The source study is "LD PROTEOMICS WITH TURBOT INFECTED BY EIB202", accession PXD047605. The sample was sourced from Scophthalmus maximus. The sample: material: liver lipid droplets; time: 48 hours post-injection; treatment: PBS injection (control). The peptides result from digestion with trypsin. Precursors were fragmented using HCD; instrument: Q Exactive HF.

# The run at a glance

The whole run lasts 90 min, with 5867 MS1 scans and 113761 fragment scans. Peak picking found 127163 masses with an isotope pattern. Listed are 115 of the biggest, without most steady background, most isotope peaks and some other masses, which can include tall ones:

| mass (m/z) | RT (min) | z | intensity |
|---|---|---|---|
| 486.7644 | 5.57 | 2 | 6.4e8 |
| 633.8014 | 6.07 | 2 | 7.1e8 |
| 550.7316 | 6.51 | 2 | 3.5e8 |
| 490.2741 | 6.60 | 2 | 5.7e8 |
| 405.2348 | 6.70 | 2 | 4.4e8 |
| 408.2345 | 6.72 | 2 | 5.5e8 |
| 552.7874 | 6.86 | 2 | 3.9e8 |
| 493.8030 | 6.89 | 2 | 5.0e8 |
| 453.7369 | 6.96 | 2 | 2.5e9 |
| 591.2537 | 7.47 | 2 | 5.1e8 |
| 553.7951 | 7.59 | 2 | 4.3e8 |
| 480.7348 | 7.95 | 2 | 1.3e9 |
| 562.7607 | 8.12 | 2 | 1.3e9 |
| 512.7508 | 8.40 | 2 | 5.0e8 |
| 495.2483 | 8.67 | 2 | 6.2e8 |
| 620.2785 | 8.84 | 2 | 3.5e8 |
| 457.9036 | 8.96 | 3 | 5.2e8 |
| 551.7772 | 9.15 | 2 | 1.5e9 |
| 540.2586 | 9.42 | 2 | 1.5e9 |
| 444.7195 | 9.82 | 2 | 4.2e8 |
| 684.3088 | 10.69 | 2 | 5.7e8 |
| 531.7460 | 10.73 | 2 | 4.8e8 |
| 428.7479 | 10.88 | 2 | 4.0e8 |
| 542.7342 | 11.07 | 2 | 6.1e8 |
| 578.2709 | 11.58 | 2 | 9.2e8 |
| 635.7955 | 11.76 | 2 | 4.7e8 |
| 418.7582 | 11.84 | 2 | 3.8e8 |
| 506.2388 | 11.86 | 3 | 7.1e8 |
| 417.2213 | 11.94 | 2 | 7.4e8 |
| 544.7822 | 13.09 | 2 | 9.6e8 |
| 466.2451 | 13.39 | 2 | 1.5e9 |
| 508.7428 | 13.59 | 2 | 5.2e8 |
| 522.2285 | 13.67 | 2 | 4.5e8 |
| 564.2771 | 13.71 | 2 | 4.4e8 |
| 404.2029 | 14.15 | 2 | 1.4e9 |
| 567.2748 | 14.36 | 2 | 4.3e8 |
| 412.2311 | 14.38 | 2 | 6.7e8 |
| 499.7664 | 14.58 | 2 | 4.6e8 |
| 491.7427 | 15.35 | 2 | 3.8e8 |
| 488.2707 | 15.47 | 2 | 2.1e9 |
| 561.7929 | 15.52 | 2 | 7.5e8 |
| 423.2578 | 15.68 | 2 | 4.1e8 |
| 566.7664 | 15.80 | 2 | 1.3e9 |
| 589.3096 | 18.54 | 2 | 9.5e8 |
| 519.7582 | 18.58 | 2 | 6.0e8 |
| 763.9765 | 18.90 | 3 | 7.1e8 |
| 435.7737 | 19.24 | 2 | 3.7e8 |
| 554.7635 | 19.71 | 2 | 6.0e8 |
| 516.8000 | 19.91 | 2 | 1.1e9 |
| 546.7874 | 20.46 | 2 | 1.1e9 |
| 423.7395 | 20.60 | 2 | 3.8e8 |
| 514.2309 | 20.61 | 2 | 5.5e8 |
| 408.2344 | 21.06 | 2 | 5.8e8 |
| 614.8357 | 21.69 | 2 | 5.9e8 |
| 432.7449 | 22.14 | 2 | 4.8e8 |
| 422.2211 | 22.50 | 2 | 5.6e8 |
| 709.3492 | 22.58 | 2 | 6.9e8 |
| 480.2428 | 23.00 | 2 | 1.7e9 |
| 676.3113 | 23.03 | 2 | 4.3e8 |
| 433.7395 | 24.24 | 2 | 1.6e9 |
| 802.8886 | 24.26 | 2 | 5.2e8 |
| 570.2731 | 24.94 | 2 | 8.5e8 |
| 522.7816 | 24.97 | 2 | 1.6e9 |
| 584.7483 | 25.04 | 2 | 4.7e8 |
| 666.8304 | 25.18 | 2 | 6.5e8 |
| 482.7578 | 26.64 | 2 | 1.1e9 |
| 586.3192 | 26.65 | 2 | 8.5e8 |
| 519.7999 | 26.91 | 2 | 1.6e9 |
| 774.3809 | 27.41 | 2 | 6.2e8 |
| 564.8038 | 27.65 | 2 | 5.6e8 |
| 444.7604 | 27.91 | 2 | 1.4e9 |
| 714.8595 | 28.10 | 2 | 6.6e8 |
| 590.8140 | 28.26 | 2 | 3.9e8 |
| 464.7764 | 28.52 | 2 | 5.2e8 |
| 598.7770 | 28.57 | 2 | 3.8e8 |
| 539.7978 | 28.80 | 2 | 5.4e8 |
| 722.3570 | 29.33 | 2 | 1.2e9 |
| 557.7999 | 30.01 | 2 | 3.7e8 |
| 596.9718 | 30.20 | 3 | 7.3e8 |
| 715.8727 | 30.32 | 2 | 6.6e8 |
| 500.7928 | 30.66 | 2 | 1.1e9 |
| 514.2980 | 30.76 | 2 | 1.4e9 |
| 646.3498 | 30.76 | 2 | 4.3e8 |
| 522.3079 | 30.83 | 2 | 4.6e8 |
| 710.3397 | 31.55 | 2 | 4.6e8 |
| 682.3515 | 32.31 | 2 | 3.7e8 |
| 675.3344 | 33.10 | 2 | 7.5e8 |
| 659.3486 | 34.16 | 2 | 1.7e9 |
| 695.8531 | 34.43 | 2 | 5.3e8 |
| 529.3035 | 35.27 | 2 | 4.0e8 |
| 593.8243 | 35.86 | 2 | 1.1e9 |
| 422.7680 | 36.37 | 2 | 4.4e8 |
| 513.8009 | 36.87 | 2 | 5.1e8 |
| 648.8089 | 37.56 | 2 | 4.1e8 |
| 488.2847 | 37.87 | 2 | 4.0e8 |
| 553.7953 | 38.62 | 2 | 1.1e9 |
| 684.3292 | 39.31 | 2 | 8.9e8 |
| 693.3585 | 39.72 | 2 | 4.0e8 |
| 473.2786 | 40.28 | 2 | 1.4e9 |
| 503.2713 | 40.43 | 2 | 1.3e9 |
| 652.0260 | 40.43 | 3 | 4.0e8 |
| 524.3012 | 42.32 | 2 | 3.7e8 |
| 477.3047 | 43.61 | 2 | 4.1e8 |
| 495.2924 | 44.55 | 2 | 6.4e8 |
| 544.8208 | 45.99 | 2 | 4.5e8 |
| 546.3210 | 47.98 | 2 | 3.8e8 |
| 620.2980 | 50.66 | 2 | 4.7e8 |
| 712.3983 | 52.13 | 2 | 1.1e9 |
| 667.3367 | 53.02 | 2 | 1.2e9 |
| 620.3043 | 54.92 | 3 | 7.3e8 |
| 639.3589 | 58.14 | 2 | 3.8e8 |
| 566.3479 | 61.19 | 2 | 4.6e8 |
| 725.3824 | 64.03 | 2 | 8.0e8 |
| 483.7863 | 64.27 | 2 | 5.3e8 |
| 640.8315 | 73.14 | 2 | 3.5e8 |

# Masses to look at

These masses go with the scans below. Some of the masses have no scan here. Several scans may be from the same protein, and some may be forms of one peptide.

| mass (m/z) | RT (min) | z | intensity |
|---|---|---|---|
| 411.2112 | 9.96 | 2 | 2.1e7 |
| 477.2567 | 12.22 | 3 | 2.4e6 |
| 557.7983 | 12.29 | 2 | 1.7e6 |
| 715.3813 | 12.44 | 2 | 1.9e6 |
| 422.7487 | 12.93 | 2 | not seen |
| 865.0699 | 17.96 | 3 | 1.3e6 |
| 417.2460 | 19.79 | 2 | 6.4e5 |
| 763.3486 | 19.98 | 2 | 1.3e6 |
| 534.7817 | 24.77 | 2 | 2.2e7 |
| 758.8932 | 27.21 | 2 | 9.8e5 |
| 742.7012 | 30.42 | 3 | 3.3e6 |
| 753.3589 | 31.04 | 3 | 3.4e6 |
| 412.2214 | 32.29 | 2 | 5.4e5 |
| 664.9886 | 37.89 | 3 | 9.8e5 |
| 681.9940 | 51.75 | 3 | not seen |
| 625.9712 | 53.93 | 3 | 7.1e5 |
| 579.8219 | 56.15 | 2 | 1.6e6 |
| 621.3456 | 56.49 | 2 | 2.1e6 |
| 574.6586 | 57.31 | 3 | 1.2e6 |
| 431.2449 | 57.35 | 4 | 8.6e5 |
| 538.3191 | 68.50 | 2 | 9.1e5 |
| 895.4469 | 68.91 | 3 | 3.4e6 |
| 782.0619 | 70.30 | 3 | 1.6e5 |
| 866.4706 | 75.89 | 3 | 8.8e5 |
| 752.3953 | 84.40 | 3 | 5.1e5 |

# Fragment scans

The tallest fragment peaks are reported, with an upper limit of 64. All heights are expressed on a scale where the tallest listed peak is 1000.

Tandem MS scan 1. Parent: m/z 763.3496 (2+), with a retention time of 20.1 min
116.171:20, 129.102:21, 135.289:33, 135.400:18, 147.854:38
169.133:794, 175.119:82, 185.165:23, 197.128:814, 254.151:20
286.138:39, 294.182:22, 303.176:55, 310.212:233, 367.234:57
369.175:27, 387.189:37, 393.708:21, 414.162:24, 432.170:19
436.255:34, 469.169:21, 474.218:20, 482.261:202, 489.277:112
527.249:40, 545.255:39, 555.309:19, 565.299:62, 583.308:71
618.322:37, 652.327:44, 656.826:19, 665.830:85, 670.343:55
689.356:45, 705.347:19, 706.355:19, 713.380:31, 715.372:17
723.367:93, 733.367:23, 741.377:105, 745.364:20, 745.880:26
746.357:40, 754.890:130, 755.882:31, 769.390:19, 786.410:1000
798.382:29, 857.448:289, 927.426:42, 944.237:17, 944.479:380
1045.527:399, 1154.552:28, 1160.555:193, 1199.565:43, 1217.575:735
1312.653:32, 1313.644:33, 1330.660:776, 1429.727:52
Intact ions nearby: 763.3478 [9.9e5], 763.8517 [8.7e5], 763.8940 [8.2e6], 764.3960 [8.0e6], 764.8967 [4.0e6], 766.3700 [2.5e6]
Marked peaks: 294.182 [y(2) +FK]; 436.255 [y(4) +AA]; 798.382 [y(7) +NTM[+15.9949]]; 927.426 [y(8) +E]; 1154.552 [y(10) +NL]; 129.102 [y(1)-H2O]; 469.169 [b(6)-NH3]
Top candidate: GGAGENLENTM[+15.9949]AAFK
Conf.: 90%
Next best: nothing close

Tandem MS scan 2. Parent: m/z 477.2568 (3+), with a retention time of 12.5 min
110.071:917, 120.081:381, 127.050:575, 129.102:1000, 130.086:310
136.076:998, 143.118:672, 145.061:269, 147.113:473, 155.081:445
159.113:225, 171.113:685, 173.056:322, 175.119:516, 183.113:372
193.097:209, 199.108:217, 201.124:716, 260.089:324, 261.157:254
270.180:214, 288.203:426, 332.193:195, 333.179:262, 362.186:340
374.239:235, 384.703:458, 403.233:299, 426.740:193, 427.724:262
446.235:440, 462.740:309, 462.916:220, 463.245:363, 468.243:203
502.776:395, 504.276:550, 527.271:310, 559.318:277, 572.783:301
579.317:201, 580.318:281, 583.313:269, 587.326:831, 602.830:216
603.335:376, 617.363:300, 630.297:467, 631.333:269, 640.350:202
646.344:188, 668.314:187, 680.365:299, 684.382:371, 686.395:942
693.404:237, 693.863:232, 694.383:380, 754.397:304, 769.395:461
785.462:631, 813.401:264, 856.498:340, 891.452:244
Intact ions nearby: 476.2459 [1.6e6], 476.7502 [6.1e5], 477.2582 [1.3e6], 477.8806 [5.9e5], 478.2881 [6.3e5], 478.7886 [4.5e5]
Marked peaks: 147.113 [y(1) +K]; 332.193 [y(3) +GQ]; 403.233 [y(4) +A]; 504.276 [y(5) +T]; 617.363 [y(6) +L]; 583.313 [b(5)]; 813.401 [b(7) +TE]; 129.102 [y(1)-H2O]; 130.086 [y(1)-NH3]
Top candidate: KLPEDTELTAGQK
Conf.: 90%
Next best: nothing close

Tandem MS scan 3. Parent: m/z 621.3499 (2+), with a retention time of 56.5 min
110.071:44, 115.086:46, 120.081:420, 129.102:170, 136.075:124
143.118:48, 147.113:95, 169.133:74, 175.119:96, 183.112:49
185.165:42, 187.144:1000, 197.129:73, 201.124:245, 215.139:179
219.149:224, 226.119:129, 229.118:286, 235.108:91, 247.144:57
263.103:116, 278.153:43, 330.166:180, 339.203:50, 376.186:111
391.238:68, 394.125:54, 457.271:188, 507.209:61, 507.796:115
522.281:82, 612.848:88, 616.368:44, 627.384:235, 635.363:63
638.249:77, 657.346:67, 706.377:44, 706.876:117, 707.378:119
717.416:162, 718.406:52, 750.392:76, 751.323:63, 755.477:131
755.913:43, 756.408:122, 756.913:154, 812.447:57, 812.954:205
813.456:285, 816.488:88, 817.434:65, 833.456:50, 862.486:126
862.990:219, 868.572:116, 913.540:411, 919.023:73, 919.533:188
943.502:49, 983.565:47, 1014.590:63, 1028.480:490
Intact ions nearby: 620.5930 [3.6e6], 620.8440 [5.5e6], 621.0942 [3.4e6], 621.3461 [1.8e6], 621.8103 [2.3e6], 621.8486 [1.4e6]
Marked peaks: none
Top candidate: no confident match
Seems to contain ions of: TLDYDIMLMK, 2+, precursor 621.81. Ions: 147.113 [y(1)]; 215.139 [b(2)]; 278.153 [y(2)]; 330.166 [b(3)]; 391.238 [y(3)]; 522.281 [y(4)]; 635.363 [y(5)]; 750.392 [y(6)]; 1028.480 [y(8)]

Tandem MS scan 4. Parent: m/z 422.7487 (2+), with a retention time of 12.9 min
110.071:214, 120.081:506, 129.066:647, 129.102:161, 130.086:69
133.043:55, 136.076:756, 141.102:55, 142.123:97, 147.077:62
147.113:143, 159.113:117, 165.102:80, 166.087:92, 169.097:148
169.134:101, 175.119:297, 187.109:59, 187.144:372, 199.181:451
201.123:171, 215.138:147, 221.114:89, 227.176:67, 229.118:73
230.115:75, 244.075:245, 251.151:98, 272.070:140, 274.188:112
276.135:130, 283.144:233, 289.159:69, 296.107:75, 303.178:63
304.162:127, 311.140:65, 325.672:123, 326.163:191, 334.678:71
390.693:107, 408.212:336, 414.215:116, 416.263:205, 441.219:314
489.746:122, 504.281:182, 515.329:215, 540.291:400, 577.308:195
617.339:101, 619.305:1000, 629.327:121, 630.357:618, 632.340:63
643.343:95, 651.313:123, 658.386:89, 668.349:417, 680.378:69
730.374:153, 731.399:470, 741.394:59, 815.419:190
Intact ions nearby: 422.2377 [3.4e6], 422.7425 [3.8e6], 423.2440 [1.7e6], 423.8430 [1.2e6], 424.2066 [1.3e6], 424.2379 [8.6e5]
Marked peaks: 175.119 [y(1) +R]; 303.178 [y(2) +Q]; 416.263 [y(3) +I]; 515.329 [y(4) +V]; 630.357 [y(5) +D]; 731.399 [y(6) +T]; 215.138 [b(2) +LT]; 187.144 [a(2)]
Top candidate: LTDVIQR
Conf.: 99%
Next best: nothing close

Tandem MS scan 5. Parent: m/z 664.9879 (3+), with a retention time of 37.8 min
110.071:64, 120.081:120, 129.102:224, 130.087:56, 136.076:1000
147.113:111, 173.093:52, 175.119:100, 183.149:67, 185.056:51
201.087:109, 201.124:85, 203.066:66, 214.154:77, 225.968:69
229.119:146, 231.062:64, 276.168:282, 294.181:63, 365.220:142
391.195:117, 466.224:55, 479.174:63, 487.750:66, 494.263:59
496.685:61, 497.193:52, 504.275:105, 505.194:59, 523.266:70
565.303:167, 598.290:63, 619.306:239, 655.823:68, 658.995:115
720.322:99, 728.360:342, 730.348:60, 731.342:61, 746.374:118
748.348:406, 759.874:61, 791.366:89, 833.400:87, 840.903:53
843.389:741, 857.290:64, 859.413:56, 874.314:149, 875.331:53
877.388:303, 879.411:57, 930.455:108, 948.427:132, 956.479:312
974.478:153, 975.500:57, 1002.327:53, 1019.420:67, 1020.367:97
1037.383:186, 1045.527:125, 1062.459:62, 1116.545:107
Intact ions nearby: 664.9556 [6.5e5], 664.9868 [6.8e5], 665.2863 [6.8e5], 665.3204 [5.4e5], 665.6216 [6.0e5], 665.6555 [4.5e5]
Marked peaks: 175.119 [y(1) +R]; 276.168 [y(2) +T]; 391.195 [y(3) +D]; 504.275 [y(4) +L]; 619.306 [y(5) +D]; 748.348 [y(6) +E]; 877.388 [y(7) +E]; 948.427 [y(8) +A]; 746.374 [b(6)]; 974.478 [b(8) +ID]; 487.750 [b(8)++]; 1045.527 [b(9) +A]; 523.266 [b(9)++]; 728.360 [b(6)-H2O]; 956.479 [b(8)-H2O]; 505.194 [int EM[+15.9949]LD]
Top candidate: LKEM[+15.9949]LDIDAAEEDLDTR
Conf.: 99%
Next best: nothing close

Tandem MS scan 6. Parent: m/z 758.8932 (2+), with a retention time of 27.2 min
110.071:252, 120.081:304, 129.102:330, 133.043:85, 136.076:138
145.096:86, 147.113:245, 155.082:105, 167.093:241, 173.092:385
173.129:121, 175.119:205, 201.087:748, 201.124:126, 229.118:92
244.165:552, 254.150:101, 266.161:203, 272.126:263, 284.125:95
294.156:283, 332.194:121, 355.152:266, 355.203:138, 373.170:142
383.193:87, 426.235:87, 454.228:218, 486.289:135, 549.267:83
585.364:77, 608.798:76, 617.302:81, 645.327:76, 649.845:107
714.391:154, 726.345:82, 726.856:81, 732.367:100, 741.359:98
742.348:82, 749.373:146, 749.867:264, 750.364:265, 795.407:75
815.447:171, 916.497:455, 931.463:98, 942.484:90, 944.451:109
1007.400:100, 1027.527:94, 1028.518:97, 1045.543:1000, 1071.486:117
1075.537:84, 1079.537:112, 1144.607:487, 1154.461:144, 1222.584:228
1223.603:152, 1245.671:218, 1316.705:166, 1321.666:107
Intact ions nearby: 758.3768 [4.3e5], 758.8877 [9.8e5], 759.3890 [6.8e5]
Marked peaks: 147.113 [y(1) +K]; 244.165 [y(2) +P]; 486.289 [y(4) +LE]; 585.364 [y(5) +V]; 714.391 [y(6) +E]; 815.447 [y(7) +T]; 916.497 [y(8) +T]; 1045.543 [y(9) +E]; 1144.607 [y(10) +V]; 1245.671 [y(11) +T]; 1316.705 [y(12) +A]; 201.087 [b(2) +AE]; 272.126 [b(3) +A]; 373.170 [b(4) +T]; 129.102 [y(1)-H2O]; 355.203 [y(3)-H2O]; 1027.527 [y(9)-H2O]; 1028.518 [y(9)-NH3]; 649.845 [y(12)-H2O++]; 454.228 [b(5)-H2O]; 173.092 [a(2)]; 750.364 [p-NH3++]; 173.129 [int TV-CO]; 201.124 [int TV]; 229.118 [int VE]
Top candidate: AEATVETTEVLEPK
Conf.: 99%
Next best: nothing close

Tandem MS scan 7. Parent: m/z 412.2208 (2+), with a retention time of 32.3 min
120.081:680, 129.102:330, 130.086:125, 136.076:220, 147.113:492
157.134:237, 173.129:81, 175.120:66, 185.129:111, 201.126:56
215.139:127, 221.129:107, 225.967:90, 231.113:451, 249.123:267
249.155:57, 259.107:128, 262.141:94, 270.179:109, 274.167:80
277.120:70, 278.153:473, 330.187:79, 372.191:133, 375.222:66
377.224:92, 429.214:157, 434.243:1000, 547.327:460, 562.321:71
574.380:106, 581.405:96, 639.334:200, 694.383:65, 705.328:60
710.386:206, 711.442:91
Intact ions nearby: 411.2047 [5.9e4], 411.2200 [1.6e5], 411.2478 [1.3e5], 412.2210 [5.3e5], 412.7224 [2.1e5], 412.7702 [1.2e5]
Marked peaks: 147.113 [y(1) +K]; 278.153 [y(2) +M]; 377.224 [y(3) +V]; 434.243 [y(4) +G]; 547.327 [y(5) +L]; 274.167 [y(5)++]; 277.120 [b(2) +EF]; 129.102 [y(1)-H2O]; 130.086 [y(1)-NH3]; 259.107 [b(2)-H2O]; 372.191 [b(3)-H2O]; 429.214 [b(4)-H2O]; 249.123 [a(2)]; 270.179 [int LGV]; 120.081 [imm(F)]
Top candidate: EFLGVMK
Conf.: 90%
Next best: nothing close

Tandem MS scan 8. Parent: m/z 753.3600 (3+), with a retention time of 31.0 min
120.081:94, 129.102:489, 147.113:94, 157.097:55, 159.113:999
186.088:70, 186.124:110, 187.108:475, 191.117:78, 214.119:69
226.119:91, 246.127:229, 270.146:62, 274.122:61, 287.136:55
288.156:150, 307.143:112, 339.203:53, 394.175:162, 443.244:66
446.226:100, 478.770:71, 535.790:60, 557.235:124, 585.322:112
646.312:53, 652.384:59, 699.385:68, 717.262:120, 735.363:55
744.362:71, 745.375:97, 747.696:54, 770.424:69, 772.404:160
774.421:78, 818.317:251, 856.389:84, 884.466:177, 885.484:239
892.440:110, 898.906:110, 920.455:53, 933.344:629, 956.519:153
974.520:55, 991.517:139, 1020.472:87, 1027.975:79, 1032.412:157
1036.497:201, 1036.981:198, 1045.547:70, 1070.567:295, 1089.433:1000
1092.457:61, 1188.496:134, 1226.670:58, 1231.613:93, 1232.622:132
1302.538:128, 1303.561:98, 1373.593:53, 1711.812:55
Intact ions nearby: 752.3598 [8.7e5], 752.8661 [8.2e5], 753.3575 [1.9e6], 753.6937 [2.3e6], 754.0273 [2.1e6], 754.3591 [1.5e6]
Marked peaks: 147.113 [y(1) +K]; 307.143 [y(2) +C[+57.0215]]; 394.175 [y(3) +S]; 557.235 [y(4) +Y]; 717.262 [y(5) +C[+57.0215]]; 818.317 [y(6) +T]; 933.344 [y(7) +D]; 1032.412 [y(8) +V]; 1089.433 [y(9) +G]; 1188.496 [y(10) +V]; 1302.538 [y(11) +N]; 1373.593 [y(12) +A]; 1711.812 [y(15) +PQI]; 856.389 [y(15)++]; 920.455 [y(16)++ +K]; 1036.497 [y(18)++ +TM]; 187.108 [b(2) +SV]; 288.156 [b(3) +T]; 772.404 [b(7)]; 885.484 [b(8) +I]; 443.244 [b(8)++]; 956.519 [b(9) +A]; 478.770 [b(9)++]; 1070.567 [b(10) +N]; 535.790 [b(10)++]; 585.322 [b(11)++ +V]; 1226.670 [b(12) +G]; 129.102 [y(1)-H2O]; 1027.975 [y(18)-NH3++]; 270.146 [b(3)-H2O]; 159.113 [a(2)]; 747.696 [p-NH3+++]; 157.097 [int VG]; 186.088 [int AN]; 186.124 [int NV-CO]; 214.119 [int NV]; 226.119 [int PQ]; 339.203 [int PQI]
Top candidate: SVTMKPQIANVGVDTC[+57.0215]YSC[+57.0215]K
Conf.: 99%
Next best: nothing close

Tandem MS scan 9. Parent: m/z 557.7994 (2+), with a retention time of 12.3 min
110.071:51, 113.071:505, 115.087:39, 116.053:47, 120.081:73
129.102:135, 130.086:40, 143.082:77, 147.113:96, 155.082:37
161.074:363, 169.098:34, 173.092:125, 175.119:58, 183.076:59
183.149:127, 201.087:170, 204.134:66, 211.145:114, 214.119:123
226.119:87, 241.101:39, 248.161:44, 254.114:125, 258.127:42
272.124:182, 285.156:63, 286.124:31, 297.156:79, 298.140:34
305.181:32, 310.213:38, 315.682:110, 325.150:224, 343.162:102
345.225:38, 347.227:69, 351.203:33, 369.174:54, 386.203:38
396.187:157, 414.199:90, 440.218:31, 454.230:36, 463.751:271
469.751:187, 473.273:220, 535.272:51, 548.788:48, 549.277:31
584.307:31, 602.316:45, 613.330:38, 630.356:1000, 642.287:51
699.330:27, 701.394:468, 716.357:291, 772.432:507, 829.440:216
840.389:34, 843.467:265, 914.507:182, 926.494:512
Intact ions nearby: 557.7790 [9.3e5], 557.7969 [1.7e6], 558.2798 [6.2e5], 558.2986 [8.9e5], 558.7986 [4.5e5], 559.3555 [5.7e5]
Marked peaks: 175.119 [y(1) +R]; 630.356 [y(6)]; 315.682 [y(6)++]; 701.394 [y(7) +A]; 351.203 [y(7)++]; 772.432 [y(8) +A]; 843.467 [y(9) +A]; 914.507 [y(10) +A]; 201.087 [b(2) +EA]; 272.124 [b(3) +A]; 343.162 [b(4) +A]; 414.199 [b(5) +A]; 613.330 [y(6)-NH3]; 183.076 [b(2)-H2O]; 254.114 [b(3)-H2O]; 325.150 [b(4)-H2O]; 396.187 [b(5)-H2O]; 173.092 [a(2)]; 386.203 [a(5)]; 548.788 [p-H2O++]; 115.087 [int AA-CO]; 143.082 [int AA]; 169.098 [int AP]; 214.119 [int AAA]; 285.156 [int AAAA]
Top candidate: EAAAAAPSLSAR
Conf.: 99%
Next best: nothing close

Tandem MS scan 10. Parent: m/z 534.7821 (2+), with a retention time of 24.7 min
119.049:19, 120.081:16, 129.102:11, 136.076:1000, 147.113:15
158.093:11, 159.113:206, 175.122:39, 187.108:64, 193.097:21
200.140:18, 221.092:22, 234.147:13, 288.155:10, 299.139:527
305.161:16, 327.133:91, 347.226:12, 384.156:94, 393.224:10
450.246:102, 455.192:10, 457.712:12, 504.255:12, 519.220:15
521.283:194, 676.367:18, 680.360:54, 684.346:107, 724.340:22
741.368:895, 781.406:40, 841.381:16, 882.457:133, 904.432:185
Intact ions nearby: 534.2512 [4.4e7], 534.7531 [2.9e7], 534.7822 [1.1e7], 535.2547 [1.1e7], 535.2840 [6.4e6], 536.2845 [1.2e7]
Marked peaks: 147.113 [y(1) +K]; 234.147 [y(2) +S]; 347.226 [y(3) +L]; 680.360 [y(6) +GFE]; 781.406 [y(7) +T]; 882.457 [y(8) +T]; 187.108 [b(2) +SV]; 288.155 [b(3) +T]; 129.102 [y(1)-H2O]; 904.432 [b(9)-H2O]; 159.113 [a(2)]; 120.081 [imm(F)]
Top candidate: SVTTGFELSK
Conf.: 99%
Next best: nothing close
Probably mixed in: YYGYAGAFR, 2+, precursor 534.25. Ions: 327.133 [b(2)]; 384.156 [b(3)]; 393.224 [y(3)]; 450.246 [y(4)]; 521.283 [y(5)]; 684.346 [y(6)]; 741.368 [y(7)]

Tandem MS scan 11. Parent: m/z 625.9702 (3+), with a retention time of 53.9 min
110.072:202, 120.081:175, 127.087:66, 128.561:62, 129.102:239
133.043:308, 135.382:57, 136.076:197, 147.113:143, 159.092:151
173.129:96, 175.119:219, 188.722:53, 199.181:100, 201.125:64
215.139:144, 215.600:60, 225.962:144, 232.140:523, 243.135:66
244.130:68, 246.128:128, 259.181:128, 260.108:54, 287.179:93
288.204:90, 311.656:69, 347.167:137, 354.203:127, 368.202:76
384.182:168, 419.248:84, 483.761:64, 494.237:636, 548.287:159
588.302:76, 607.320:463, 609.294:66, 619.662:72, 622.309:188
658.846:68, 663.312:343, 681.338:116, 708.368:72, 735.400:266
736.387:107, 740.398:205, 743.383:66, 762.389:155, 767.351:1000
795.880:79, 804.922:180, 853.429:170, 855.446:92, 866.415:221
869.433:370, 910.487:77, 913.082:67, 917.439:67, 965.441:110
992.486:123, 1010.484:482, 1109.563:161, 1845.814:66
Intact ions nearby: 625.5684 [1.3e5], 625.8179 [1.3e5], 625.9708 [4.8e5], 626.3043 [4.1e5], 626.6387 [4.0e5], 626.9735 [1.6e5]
Marked peaks: 175.119 [y(1) +R]; 232.140 [y(2) +G]; 347.167 [y(3) +D]; 494.237 [y(4) +F]; 607.320 [y(5) +L]; 767.351 [y(6) +C[+57.0215]]; 384.182 [y(6)++]; 866.415 [y(7) +V]; 795.880 [y(14)++]; 622.309 [b(5)]; 311.656 [b(5)++]; 735.400 [b(6) +I]; 368.202 [b(6)++]; 1010.484 [b(9) +MSG]; 1109.563 [b(10) +V]; 992.486 [b(9)-H2O]; 244.130 [int SGV]; 260.108 [int VC[+57.0215]]; 110.072 [imm(H)]; 120.081 [imm(F)]; 133.043 [imm(C(cam))]; 159.092 [imm(W)]
Top candidate: VWAHQIMSGVC[+57.0215]LFDGR
Conf.: 99%
Next best: nothing close

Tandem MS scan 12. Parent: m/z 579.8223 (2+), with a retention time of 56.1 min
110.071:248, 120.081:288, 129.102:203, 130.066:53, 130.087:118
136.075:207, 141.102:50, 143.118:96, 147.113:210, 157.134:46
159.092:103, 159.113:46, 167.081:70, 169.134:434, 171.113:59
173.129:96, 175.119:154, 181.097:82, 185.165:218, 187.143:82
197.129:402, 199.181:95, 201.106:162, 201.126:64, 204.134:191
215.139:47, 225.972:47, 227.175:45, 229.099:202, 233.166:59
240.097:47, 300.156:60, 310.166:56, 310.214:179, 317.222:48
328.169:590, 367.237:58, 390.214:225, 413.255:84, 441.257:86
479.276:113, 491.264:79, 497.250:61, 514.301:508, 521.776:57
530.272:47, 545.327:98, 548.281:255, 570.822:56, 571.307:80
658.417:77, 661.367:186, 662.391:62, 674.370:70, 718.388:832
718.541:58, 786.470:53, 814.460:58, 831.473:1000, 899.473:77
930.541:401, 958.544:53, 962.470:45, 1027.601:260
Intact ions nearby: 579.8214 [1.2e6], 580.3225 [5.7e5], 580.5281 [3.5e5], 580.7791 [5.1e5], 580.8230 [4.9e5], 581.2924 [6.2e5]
Marked peaks: 147.113 [y(1) +K]; 718.388 [y(6)]; 831.473 [y(7) +L]; 197.129 [b(2) +VP]; 328.169 [b(3) +M]; 441.257 [b(4) +L]; 129.102 [y(1)-H2O]; 130.087 [y(1)-NH3]; 521.776 [y(9)-NH3++]; 169.134 [a(2)]; 570.822 [p-H2O++]; 571.307 [p-NH3++]; 201.106 [int PM-CO]; 229.099 [int PM]; 110.071 [imm(H)]; 136.075 [imm(Y)]
Top candidate: VPMLAYSHIK
Conf.: 40%
Next best: anything else, probability 60%

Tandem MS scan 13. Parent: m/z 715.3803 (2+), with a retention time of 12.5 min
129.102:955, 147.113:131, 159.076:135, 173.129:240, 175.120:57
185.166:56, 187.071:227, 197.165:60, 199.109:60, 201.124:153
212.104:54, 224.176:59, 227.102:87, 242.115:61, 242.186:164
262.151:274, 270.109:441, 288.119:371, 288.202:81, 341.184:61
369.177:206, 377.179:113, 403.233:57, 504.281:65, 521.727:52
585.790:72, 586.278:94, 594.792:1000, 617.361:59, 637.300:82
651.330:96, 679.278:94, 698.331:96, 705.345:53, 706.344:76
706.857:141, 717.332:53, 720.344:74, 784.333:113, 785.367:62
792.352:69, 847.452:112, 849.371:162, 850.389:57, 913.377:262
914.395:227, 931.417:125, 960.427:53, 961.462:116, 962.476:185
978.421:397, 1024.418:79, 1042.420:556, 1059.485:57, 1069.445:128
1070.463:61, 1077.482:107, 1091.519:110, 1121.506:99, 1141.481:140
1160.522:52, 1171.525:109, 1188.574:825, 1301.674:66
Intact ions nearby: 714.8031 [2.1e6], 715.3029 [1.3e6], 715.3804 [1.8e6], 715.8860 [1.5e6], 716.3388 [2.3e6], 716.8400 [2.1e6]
Same neutral mass as scan 2, in a different charge state and at about the same time. The peaks in common include scan 2's y(1), y(4), y(5) and y(6).
Marked peaks: 147.113 [y(1) +K]; 403.233 [y(4) +AGQ]; 504.281 [y(5) +T]; 617.361 [y(6) +L]; 847.452 [y(8) +TE]; 962.476 [y(9) +D]; 1091.519 [y(10) +E]; 1188.574 [y(11) +P]; 594.792 [y(11)++]; 651.330 [y(12)++ +L]; 242.186 [b(2) +KL]; 129.102 [y(1)-H2O]; 585.790 [y(11)-H2O++]; 586.278 [y(11)-NH3++]; 224.176 [b(2)-H2O]
Top candidate: KLPEDTELTAGQK
Conf.: 99%
Next best: nothing close
Probably mixed in: DATVEEM[+15.9949]M[+15.9949]LDSR, 2+, precursor 714.80. Ions: 175.120 [y(1)]; 187.071 [b(2)]; 262.151 [y(2)]; 288.119 [b(3)]; 377.179 [y(3)]; 637.300 [y(5)]; 784.333 [y(6)]; 913.377 [y(7)]; 1042.420 [y(8)]; 1141.481 [y(9)]

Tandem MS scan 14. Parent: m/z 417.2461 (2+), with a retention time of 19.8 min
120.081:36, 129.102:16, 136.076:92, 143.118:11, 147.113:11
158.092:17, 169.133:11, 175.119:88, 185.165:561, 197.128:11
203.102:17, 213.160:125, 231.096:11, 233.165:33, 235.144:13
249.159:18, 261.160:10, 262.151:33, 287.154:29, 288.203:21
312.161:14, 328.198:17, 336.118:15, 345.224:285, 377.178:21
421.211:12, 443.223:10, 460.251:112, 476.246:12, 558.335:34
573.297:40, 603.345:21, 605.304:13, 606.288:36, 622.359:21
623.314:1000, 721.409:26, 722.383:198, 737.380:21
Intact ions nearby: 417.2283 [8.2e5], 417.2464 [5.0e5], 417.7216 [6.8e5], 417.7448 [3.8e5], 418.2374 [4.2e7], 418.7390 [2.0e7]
Marked peaks: none
Top candidate: unidentified

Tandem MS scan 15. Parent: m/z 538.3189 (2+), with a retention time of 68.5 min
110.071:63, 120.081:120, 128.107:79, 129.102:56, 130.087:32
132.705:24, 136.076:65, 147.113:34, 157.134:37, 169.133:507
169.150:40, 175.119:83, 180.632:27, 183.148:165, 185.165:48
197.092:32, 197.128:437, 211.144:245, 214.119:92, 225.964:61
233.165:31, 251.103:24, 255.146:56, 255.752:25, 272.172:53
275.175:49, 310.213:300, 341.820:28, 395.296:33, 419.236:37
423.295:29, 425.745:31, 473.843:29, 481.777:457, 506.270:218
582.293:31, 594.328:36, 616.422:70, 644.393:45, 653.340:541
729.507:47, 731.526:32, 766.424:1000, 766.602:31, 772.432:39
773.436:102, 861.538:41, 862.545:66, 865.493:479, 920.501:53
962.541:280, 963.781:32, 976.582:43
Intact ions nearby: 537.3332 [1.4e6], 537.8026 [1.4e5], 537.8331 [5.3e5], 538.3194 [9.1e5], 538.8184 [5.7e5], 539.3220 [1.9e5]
Marked peaks: 175.119 [y(1) +R]; 272.172 [y(2) +P]; 419.236 [y(3) +F]; 506.270 [y(4) +S]; 653.340 [y(5) +F]; 766.424 [y(6) +L]; 865.493 [y(7) +V]; 962.541 [y(8) +P]; 481.777 [y(8)++]; 211.144 [b(2) +IP]; 310.213 [b(3) +V]; 423.295 [b(4) +L]; 255.146 [y(2)-NH3]; 183.148 [a(2)]; 169.133 [int PV-CO]; 197.128 [int PV]; 120.081 [imm(F)]
Top candidate: IPVLFSFPR
Conf.: 99%
Next best: nothing close

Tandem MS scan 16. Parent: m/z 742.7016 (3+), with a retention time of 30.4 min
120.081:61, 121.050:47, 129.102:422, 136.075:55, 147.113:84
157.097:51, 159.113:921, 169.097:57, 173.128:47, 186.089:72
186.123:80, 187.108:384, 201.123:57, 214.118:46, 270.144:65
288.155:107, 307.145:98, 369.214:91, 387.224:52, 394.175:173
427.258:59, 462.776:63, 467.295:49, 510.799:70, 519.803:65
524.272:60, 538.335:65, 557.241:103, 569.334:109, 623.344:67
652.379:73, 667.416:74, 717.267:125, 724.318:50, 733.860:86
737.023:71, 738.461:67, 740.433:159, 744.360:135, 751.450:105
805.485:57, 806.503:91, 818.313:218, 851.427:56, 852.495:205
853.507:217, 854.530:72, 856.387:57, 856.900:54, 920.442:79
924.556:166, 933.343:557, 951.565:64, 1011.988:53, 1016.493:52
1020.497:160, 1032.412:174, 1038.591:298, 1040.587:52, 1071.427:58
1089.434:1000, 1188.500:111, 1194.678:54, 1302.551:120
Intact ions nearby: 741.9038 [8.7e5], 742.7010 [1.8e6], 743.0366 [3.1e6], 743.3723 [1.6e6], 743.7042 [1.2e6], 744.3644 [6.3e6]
Marked peaks: 147.113 [y(1) +K]; 307.145 [y(2) +C[+57.0215]]; 394.175 [y(3) +S]; 557.241 [y(4) +Y]; 717.267 [y(5) +C[+57.0215]]; 818.313 [y(6) +T]; 933.343 [y(7) +D]; 1032.412 [y(8) +V]; 1089.434 [y(9) +G]; 1188.500 [y(10) +V]; 1302.551 [y(11) +N]; 856.387 [y(15)++]; 920.442 [y(16)++ +K]; 1020.497 [y(18)++ +TV]; 187.108 [b(2) +SV]; 288.155 [b(3) +T]; 387.224 [b(4) +V]; 740.433 [b(7) +KPQ]; 853.507 [b(8) +I]; 427.258 [b(8)++]; 924.556 [b(9) +A]; 462.776 [b(9)++]; 1038.591 [b(10) +N]; 519.803 [b(10)++]; 569.334 [b(11)++ +V]; 1194.678 [b(12) +G]; 129.102 [y(1)-H2O]; 1071.427 [y(9)-H2O]; 1011.988 [y(18)-NH3++]; 169.097 [b(2)-H2O]; 270.144 [b(3)-H2O]; 369.214 [b(4)-H2O]; 510.799 [b(10)-H2O++]; 159.113 [a(2)]; 737.023 [p-NH3+++]; 157.097 [int VG]; 173.128 [int VT-CO]; 186.089 [int AN]; 186.123 [int NV-CO]; 201.123 [int VT]; 214.118 [int NV]; 467.295 [int KPQI]; 136.075 [imm(Y)]
Top candidate: SVTVKPQIANVGVDTC[+57.0215]YSC[+57.0215]K
Conf.: 99%
Next best: nothing close

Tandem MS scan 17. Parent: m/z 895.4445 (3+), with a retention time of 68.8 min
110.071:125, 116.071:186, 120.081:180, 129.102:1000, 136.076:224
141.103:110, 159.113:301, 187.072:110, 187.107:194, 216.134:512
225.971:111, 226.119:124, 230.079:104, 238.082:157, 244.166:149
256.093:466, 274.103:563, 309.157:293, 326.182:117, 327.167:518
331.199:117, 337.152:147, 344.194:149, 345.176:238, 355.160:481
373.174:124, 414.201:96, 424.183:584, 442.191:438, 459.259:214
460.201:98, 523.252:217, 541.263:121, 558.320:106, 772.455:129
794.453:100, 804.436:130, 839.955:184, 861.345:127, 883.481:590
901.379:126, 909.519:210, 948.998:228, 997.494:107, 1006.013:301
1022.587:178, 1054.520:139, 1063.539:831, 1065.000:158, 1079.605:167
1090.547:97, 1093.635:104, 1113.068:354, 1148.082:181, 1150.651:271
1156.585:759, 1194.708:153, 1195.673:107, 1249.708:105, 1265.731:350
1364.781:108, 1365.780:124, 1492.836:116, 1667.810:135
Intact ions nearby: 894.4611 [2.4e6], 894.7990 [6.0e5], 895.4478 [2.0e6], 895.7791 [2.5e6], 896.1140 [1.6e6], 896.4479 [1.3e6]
Marked peaks: 116.071 [y(1) +P]; 244.166 [y(2) +K]; 331.199 [y(3) +S]; 459.259 [y(4) +Q]; 558.320 [y(5) +V]; 772.455 [y(7) +TL]; 909.519 [y(8) +H]; 1022.587 [y(9) +L]; 1093.635 [y(10) +A]; 1265.731 [y(12) +AT]; 1364.781 [y(13) +V]; 1492.836 [y(14) +Q]; 804.436 [y(15)++ +D]; 839.955 [y(16)++ +A]; 883.481 [y(17)++ +S]; 948.998 [y(18)++ +M]; 1006.013 [y(19)++ +N]; 1063.539 [y(20)++ +D]; 1113.068 [y(21)++ +V]; 1156.585 [y(22)++ +S]; 187.072 [b(2) +EG]; 274.103 [b(3) +S]; 373.174 [b(4) +V]; 460.201 [b(5) +S]; 997.494 [y(19)-NH3++]; 1054.520 [y(20)-H2O++]; 1148.082 [y(22)-NH3++]; 256.093 [b(3)-H2O]; 355.160 [b(4)-H2O]; 442.191 [b(5)-H2O]; 541.263 [b(6)-H2O]; 901.379 [b(9)-H2O]; 345.176 [a(4)]; 159.113 [int SV-CO]; 187.107 [int SV]; 216.134 [int SK]; 230.079 [int DN]; 326.182 [int QSK-H2O]; 344.194 [int QSK]; 414.201 [int ADQV]; 110.071 [imm(H)]; 1365.780 [y(13) M+1]
Top candidate: EGSVSVDNMSADQVATALHTLVQSKP
Conf.: 99%
Next best: nothing close

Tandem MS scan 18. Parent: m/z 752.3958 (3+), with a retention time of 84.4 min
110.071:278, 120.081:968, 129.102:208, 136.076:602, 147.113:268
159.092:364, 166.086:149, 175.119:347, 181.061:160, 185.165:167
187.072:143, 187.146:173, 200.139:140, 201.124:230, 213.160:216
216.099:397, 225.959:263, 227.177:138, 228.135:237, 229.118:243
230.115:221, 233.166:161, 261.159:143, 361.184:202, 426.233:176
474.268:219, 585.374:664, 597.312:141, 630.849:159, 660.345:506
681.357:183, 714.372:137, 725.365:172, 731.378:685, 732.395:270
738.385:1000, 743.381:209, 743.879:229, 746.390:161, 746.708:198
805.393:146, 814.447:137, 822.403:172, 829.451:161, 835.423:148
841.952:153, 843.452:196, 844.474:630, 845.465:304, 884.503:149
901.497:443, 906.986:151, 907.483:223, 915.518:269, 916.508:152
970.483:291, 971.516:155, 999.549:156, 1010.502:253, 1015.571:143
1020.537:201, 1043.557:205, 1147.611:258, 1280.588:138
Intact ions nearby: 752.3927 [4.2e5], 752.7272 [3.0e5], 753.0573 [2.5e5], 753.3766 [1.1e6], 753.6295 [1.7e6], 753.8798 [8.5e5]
Marked peaks: 175.119 [y(1) +R]; 361.184 [y(3) +GE]; 474.268 [y(4) +L]; 660.345 [y(5) +W]; 731.378 [y(6) +A]; 844.474 [y(7) +L]; 915.518 [y(8) +A]; 1043.557 [y(9) +Q]; 230.115 [b(3) +AAS]; 970.483 [b(11)]; 426.233 [b(5)-H2O]; 746.390 [p-H2O+++]; 746.708 [p-NH3+++]; 159.092 [imm(W)]
Top candidate: AASTLSGPGVELEQALAWLGER
Conf.: 90%
Next best: nothing close

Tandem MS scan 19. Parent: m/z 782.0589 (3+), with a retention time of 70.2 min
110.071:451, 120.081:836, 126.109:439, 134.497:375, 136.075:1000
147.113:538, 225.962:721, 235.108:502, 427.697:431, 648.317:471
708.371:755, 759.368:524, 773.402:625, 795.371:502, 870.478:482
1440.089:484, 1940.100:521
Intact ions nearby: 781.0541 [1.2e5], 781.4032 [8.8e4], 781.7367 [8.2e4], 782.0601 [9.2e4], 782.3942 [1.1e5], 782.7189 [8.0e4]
Marked peaks: none
Top candidate: unassigned

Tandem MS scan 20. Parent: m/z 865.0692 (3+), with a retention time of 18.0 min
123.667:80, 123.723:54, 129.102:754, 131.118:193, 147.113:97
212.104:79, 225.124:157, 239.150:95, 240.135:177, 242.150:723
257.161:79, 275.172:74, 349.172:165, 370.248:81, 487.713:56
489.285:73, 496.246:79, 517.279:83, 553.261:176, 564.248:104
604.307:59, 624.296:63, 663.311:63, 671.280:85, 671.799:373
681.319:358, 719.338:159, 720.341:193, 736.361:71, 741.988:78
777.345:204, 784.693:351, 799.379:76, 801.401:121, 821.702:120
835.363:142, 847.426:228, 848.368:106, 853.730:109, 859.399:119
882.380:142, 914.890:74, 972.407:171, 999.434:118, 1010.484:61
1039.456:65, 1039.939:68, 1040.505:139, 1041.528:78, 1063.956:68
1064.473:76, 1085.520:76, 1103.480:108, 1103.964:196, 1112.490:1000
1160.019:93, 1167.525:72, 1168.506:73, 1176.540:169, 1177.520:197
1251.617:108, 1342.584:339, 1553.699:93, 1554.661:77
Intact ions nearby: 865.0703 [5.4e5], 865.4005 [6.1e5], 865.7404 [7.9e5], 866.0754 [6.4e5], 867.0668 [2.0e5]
Marked peaks: none
Top candidate: no confident match

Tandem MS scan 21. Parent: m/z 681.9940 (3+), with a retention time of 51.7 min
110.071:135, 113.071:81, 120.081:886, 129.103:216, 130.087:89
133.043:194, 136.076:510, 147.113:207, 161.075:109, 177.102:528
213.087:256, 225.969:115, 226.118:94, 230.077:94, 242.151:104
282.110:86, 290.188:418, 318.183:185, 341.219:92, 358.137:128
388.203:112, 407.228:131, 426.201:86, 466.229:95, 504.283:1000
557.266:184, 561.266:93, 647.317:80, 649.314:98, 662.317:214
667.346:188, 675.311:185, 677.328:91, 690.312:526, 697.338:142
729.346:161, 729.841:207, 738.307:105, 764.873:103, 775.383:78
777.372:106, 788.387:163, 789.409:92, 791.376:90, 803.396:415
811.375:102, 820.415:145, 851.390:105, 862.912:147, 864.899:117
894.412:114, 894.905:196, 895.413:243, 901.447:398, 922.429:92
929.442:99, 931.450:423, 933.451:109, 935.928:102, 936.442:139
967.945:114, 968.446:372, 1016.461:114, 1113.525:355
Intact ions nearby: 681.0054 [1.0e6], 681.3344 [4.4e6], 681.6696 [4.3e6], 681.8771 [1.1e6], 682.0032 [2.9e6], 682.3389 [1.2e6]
Marked peaks: none
Top candidate: no peptide assigned

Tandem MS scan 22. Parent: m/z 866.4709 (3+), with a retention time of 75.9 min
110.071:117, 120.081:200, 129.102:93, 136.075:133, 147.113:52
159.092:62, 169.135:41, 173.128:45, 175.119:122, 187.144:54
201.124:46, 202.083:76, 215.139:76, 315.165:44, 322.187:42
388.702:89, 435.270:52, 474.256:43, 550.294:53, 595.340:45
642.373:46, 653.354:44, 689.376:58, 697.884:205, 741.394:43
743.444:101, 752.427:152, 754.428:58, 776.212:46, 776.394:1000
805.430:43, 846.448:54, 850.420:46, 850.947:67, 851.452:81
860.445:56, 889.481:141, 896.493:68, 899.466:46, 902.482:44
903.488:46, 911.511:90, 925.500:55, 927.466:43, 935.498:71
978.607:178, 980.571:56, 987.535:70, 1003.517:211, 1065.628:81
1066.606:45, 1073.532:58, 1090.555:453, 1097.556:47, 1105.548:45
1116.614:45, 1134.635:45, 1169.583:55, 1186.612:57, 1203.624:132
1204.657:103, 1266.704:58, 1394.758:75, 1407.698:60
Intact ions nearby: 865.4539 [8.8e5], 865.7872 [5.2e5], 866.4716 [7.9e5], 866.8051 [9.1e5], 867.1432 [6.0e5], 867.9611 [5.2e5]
Marked peaks: 175.119 [y(1) +R]; 322.187 [y(2) +F]; 435.270 [y(3) +I]; 550.294 [y(4) +D]; 776.394 [y(6) +PE]; 388.702 [y(6)++]; 889.481 [y(7) +L]; 1003.517 [y(8) +N]; 1090.555 [y(9) +S]; 1203.624 [y(10) +L]; 215.139 [b(2) +LT]; 653.354 [b(6)]; 752.427 [b(7) +V]; 978.607 [b(9) +IL]; 1065.628 [b(10) +S]; 1266.704 [b(12) +SN]; 1394.758 [b(13) +Q]; 697.884 [b(13)++]; 754.428 [b(14)++ +L]; 911.511 [b(17)++ +SNL]; 1073.532 [y(9)-NH3]; 1186.612 [y(10)-NH3]; 1134.635 [b(11)-H2O]; 689.376 [b(13)-NH3++]; 846.448 [b(16)-NH3++]; 187.144 [a(2)]; 173.128 [int SL-CO]; 201.124 [int SL]; 202.083 [int SN]; 315.165 [int LSN]; 110.071 [imm(H)]; 120.081 [imm(F)]
Top candidate: LTSLTHVILSSNQLSNLPEDIFR
Conf.: 99%
Next best: nothing close

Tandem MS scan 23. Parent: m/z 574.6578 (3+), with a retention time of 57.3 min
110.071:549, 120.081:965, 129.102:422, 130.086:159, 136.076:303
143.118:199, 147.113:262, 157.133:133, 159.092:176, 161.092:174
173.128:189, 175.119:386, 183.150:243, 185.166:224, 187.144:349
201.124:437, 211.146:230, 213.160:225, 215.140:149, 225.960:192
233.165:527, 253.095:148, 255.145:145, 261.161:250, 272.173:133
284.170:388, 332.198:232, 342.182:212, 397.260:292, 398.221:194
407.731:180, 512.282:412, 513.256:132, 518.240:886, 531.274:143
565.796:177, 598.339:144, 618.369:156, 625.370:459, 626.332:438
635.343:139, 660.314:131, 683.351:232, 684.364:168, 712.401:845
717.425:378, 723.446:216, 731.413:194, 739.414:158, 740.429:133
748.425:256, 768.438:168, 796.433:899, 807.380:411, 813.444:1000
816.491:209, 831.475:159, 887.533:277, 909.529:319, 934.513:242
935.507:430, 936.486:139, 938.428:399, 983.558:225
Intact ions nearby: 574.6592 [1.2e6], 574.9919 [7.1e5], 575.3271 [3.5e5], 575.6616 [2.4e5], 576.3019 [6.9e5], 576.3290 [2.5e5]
Marked peaks: 147.113 [y(1) +K]; 284.170 [y(2) +H]; 397.260 [y(3) +L]; 512.282 [y(4) +D]; 625.370 [y(5) +I]; 712.401 [y(6) +S]; 813.444 [y(7) +T]; 983.558 [y(9) +GL]; 731.413 [y(13)++]; 261.161 [b(2) +IF]; 398.221 [b(3) +H]; 626.332 [b(5) +DL]; 739.414 [b(6) +L]; 796.433 [b(7) +G]; 909.529 [b(8) +L]; 129.102 [y(1)-H2O]; 130.086 [y(1)-NH3]; 233.165 [a(2)]; 598.339 [a(5)]; 768.438 [a(7)]; 173.128 [int SI-CO]; 187.144 [int LT-CO]; 201.124 [int SI]; 215.140 [int LT]; 253.095 [int HD]; 110.071 [imm(H)]; 120.081 [imm(F)]
Top candidate: IFHDLLGLTSIDLHK
Conf.: 99%
Next best: nothing close

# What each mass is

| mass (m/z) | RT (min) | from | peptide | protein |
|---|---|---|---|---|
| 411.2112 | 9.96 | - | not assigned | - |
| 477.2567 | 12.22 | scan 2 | KLPEDTELTAGQK | Dihydropyrimidine dehydrogenase [NADP(+)] (A0A2U9BMK0) |
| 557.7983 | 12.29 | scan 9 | EAAAAAPSLSAR | micu2 |
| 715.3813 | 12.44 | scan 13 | KLPEDTELTAGQK | Dihydropyrimidine dehydrogenase [NADP(+)] (A0A2U9BMK0) |
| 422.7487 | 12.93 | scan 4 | LTDVIQR | Dihydropyrimidine dehydrogenase [NADP(+)] (A0A2U9BMK0) |
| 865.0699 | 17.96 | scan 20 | not assigned | - |
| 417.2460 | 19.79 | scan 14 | not assigned | - |
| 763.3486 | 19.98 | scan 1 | GGAGENLENTM[+15.9949]AAFK | GP-PDE domain-containing protein (A0A6A4SFE6) |
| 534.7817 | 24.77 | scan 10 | SVTTGFELSK | Cullin-4A (A0A2U9C627) |
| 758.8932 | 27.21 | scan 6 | AEATVETTEVLEPK | Dihydropyrimidine dehydrogenase [NADP(+)] (A0A2U9BMK0) |
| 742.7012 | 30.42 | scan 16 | SVTVKPQIANVGVDTC[+57.0215]YSC[+57.0215]K | Cullin-4A (A0A2U9C627) |
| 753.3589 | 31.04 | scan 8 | SVTMKPQIANVGVDTC[+57.0215]YSC[+57.0215]K | a variant or close relative of Cullin-4A (A0A2U9C627) |
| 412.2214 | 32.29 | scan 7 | EFLGVMK | micu2 |
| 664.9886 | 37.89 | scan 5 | LKEM[+15.9949]LDIDAAEEDLDTR | Dihydropyrimidine dehydrogenase [NADP(+)] (A0A2U9BMK0) |
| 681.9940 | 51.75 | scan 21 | not assigned | - |
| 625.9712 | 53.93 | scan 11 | VWAHQIMSGVC[+57.0215]LFDGR | Dihydropyrimidine dehydrogenase [NADP(+)] (A0A2U9BMK0) |
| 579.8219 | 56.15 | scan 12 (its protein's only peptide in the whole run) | VPMLAYSHIK (only a guess) | Putative hydroxycarboxylic acid receptor 2-like (A0A2U9CNI6), if the peptide is right (rests on one peptide) |
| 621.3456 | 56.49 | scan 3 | not assigned | - |
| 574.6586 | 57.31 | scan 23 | IFHDLLGLTSIDLHK | LRRCT domain-containing protein (A0A8D3A4U7) |
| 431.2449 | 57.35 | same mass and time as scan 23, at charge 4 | IFHDLLGLTSIDLHK | LRRCT domain-containing protein (A0A8D3A4U7) |
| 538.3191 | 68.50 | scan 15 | IPVLFSFPR | GP-PDE domain-containing protein (A0A6A4SFE6) |
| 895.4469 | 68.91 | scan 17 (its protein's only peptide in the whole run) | EGSVSVDNMSADQVATALHTLVQSKP | ndufa2 (rests on one peptide) |
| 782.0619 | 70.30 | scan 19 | not assigned | - |
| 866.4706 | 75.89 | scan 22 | LTSLTHVILSSNQLSNLPEDIFR | LRRCT domain-containing protein (A0A8D3A4U7) |
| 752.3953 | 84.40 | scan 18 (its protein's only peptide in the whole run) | AASTLSGPGVELEQALAWLGER | Putative cytosolic phospholipase A2 gamma (A0A2U9CP84) (rests on one peptide) |

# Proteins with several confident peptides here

- Scans 1 and 15: 2 peptides of GP-PDE domain-containing protein (F2P81_017301, A0A6A4SFE6). These scans cover residues 45-59 and 195-203 of its 342 residues.
- Scans 2, 4, 5, 6, 11 and 13: 5 peptides of Dihydropyrimidine dehydrogenase [NADP(+)] (SMAX5B_000798, A0A2U9BMK0). These scans cover residues 204-232, 252-258, 362-378 and 392-405 of its 1430 residues.
- Scans 7 and 9: 2 peptides of Putative calcium uptake protein 2 mitochondrial (micu2, A0A2U9B9Q6). These scans cover residues 96-107 and 403-409 of its 450 residues.
- Scans 8, 10 and 16: 3 peptides of Cullin-4A (SMAX5B_009442, A0A2U9C627) or of its close relatives.
- Scans 22 and 23: 2 peptides of LRRCT domain-containing protein (zgc:153913, A0A8D3A4U7). These scans cover residues 300-322 and 344-358 of its 530 residues.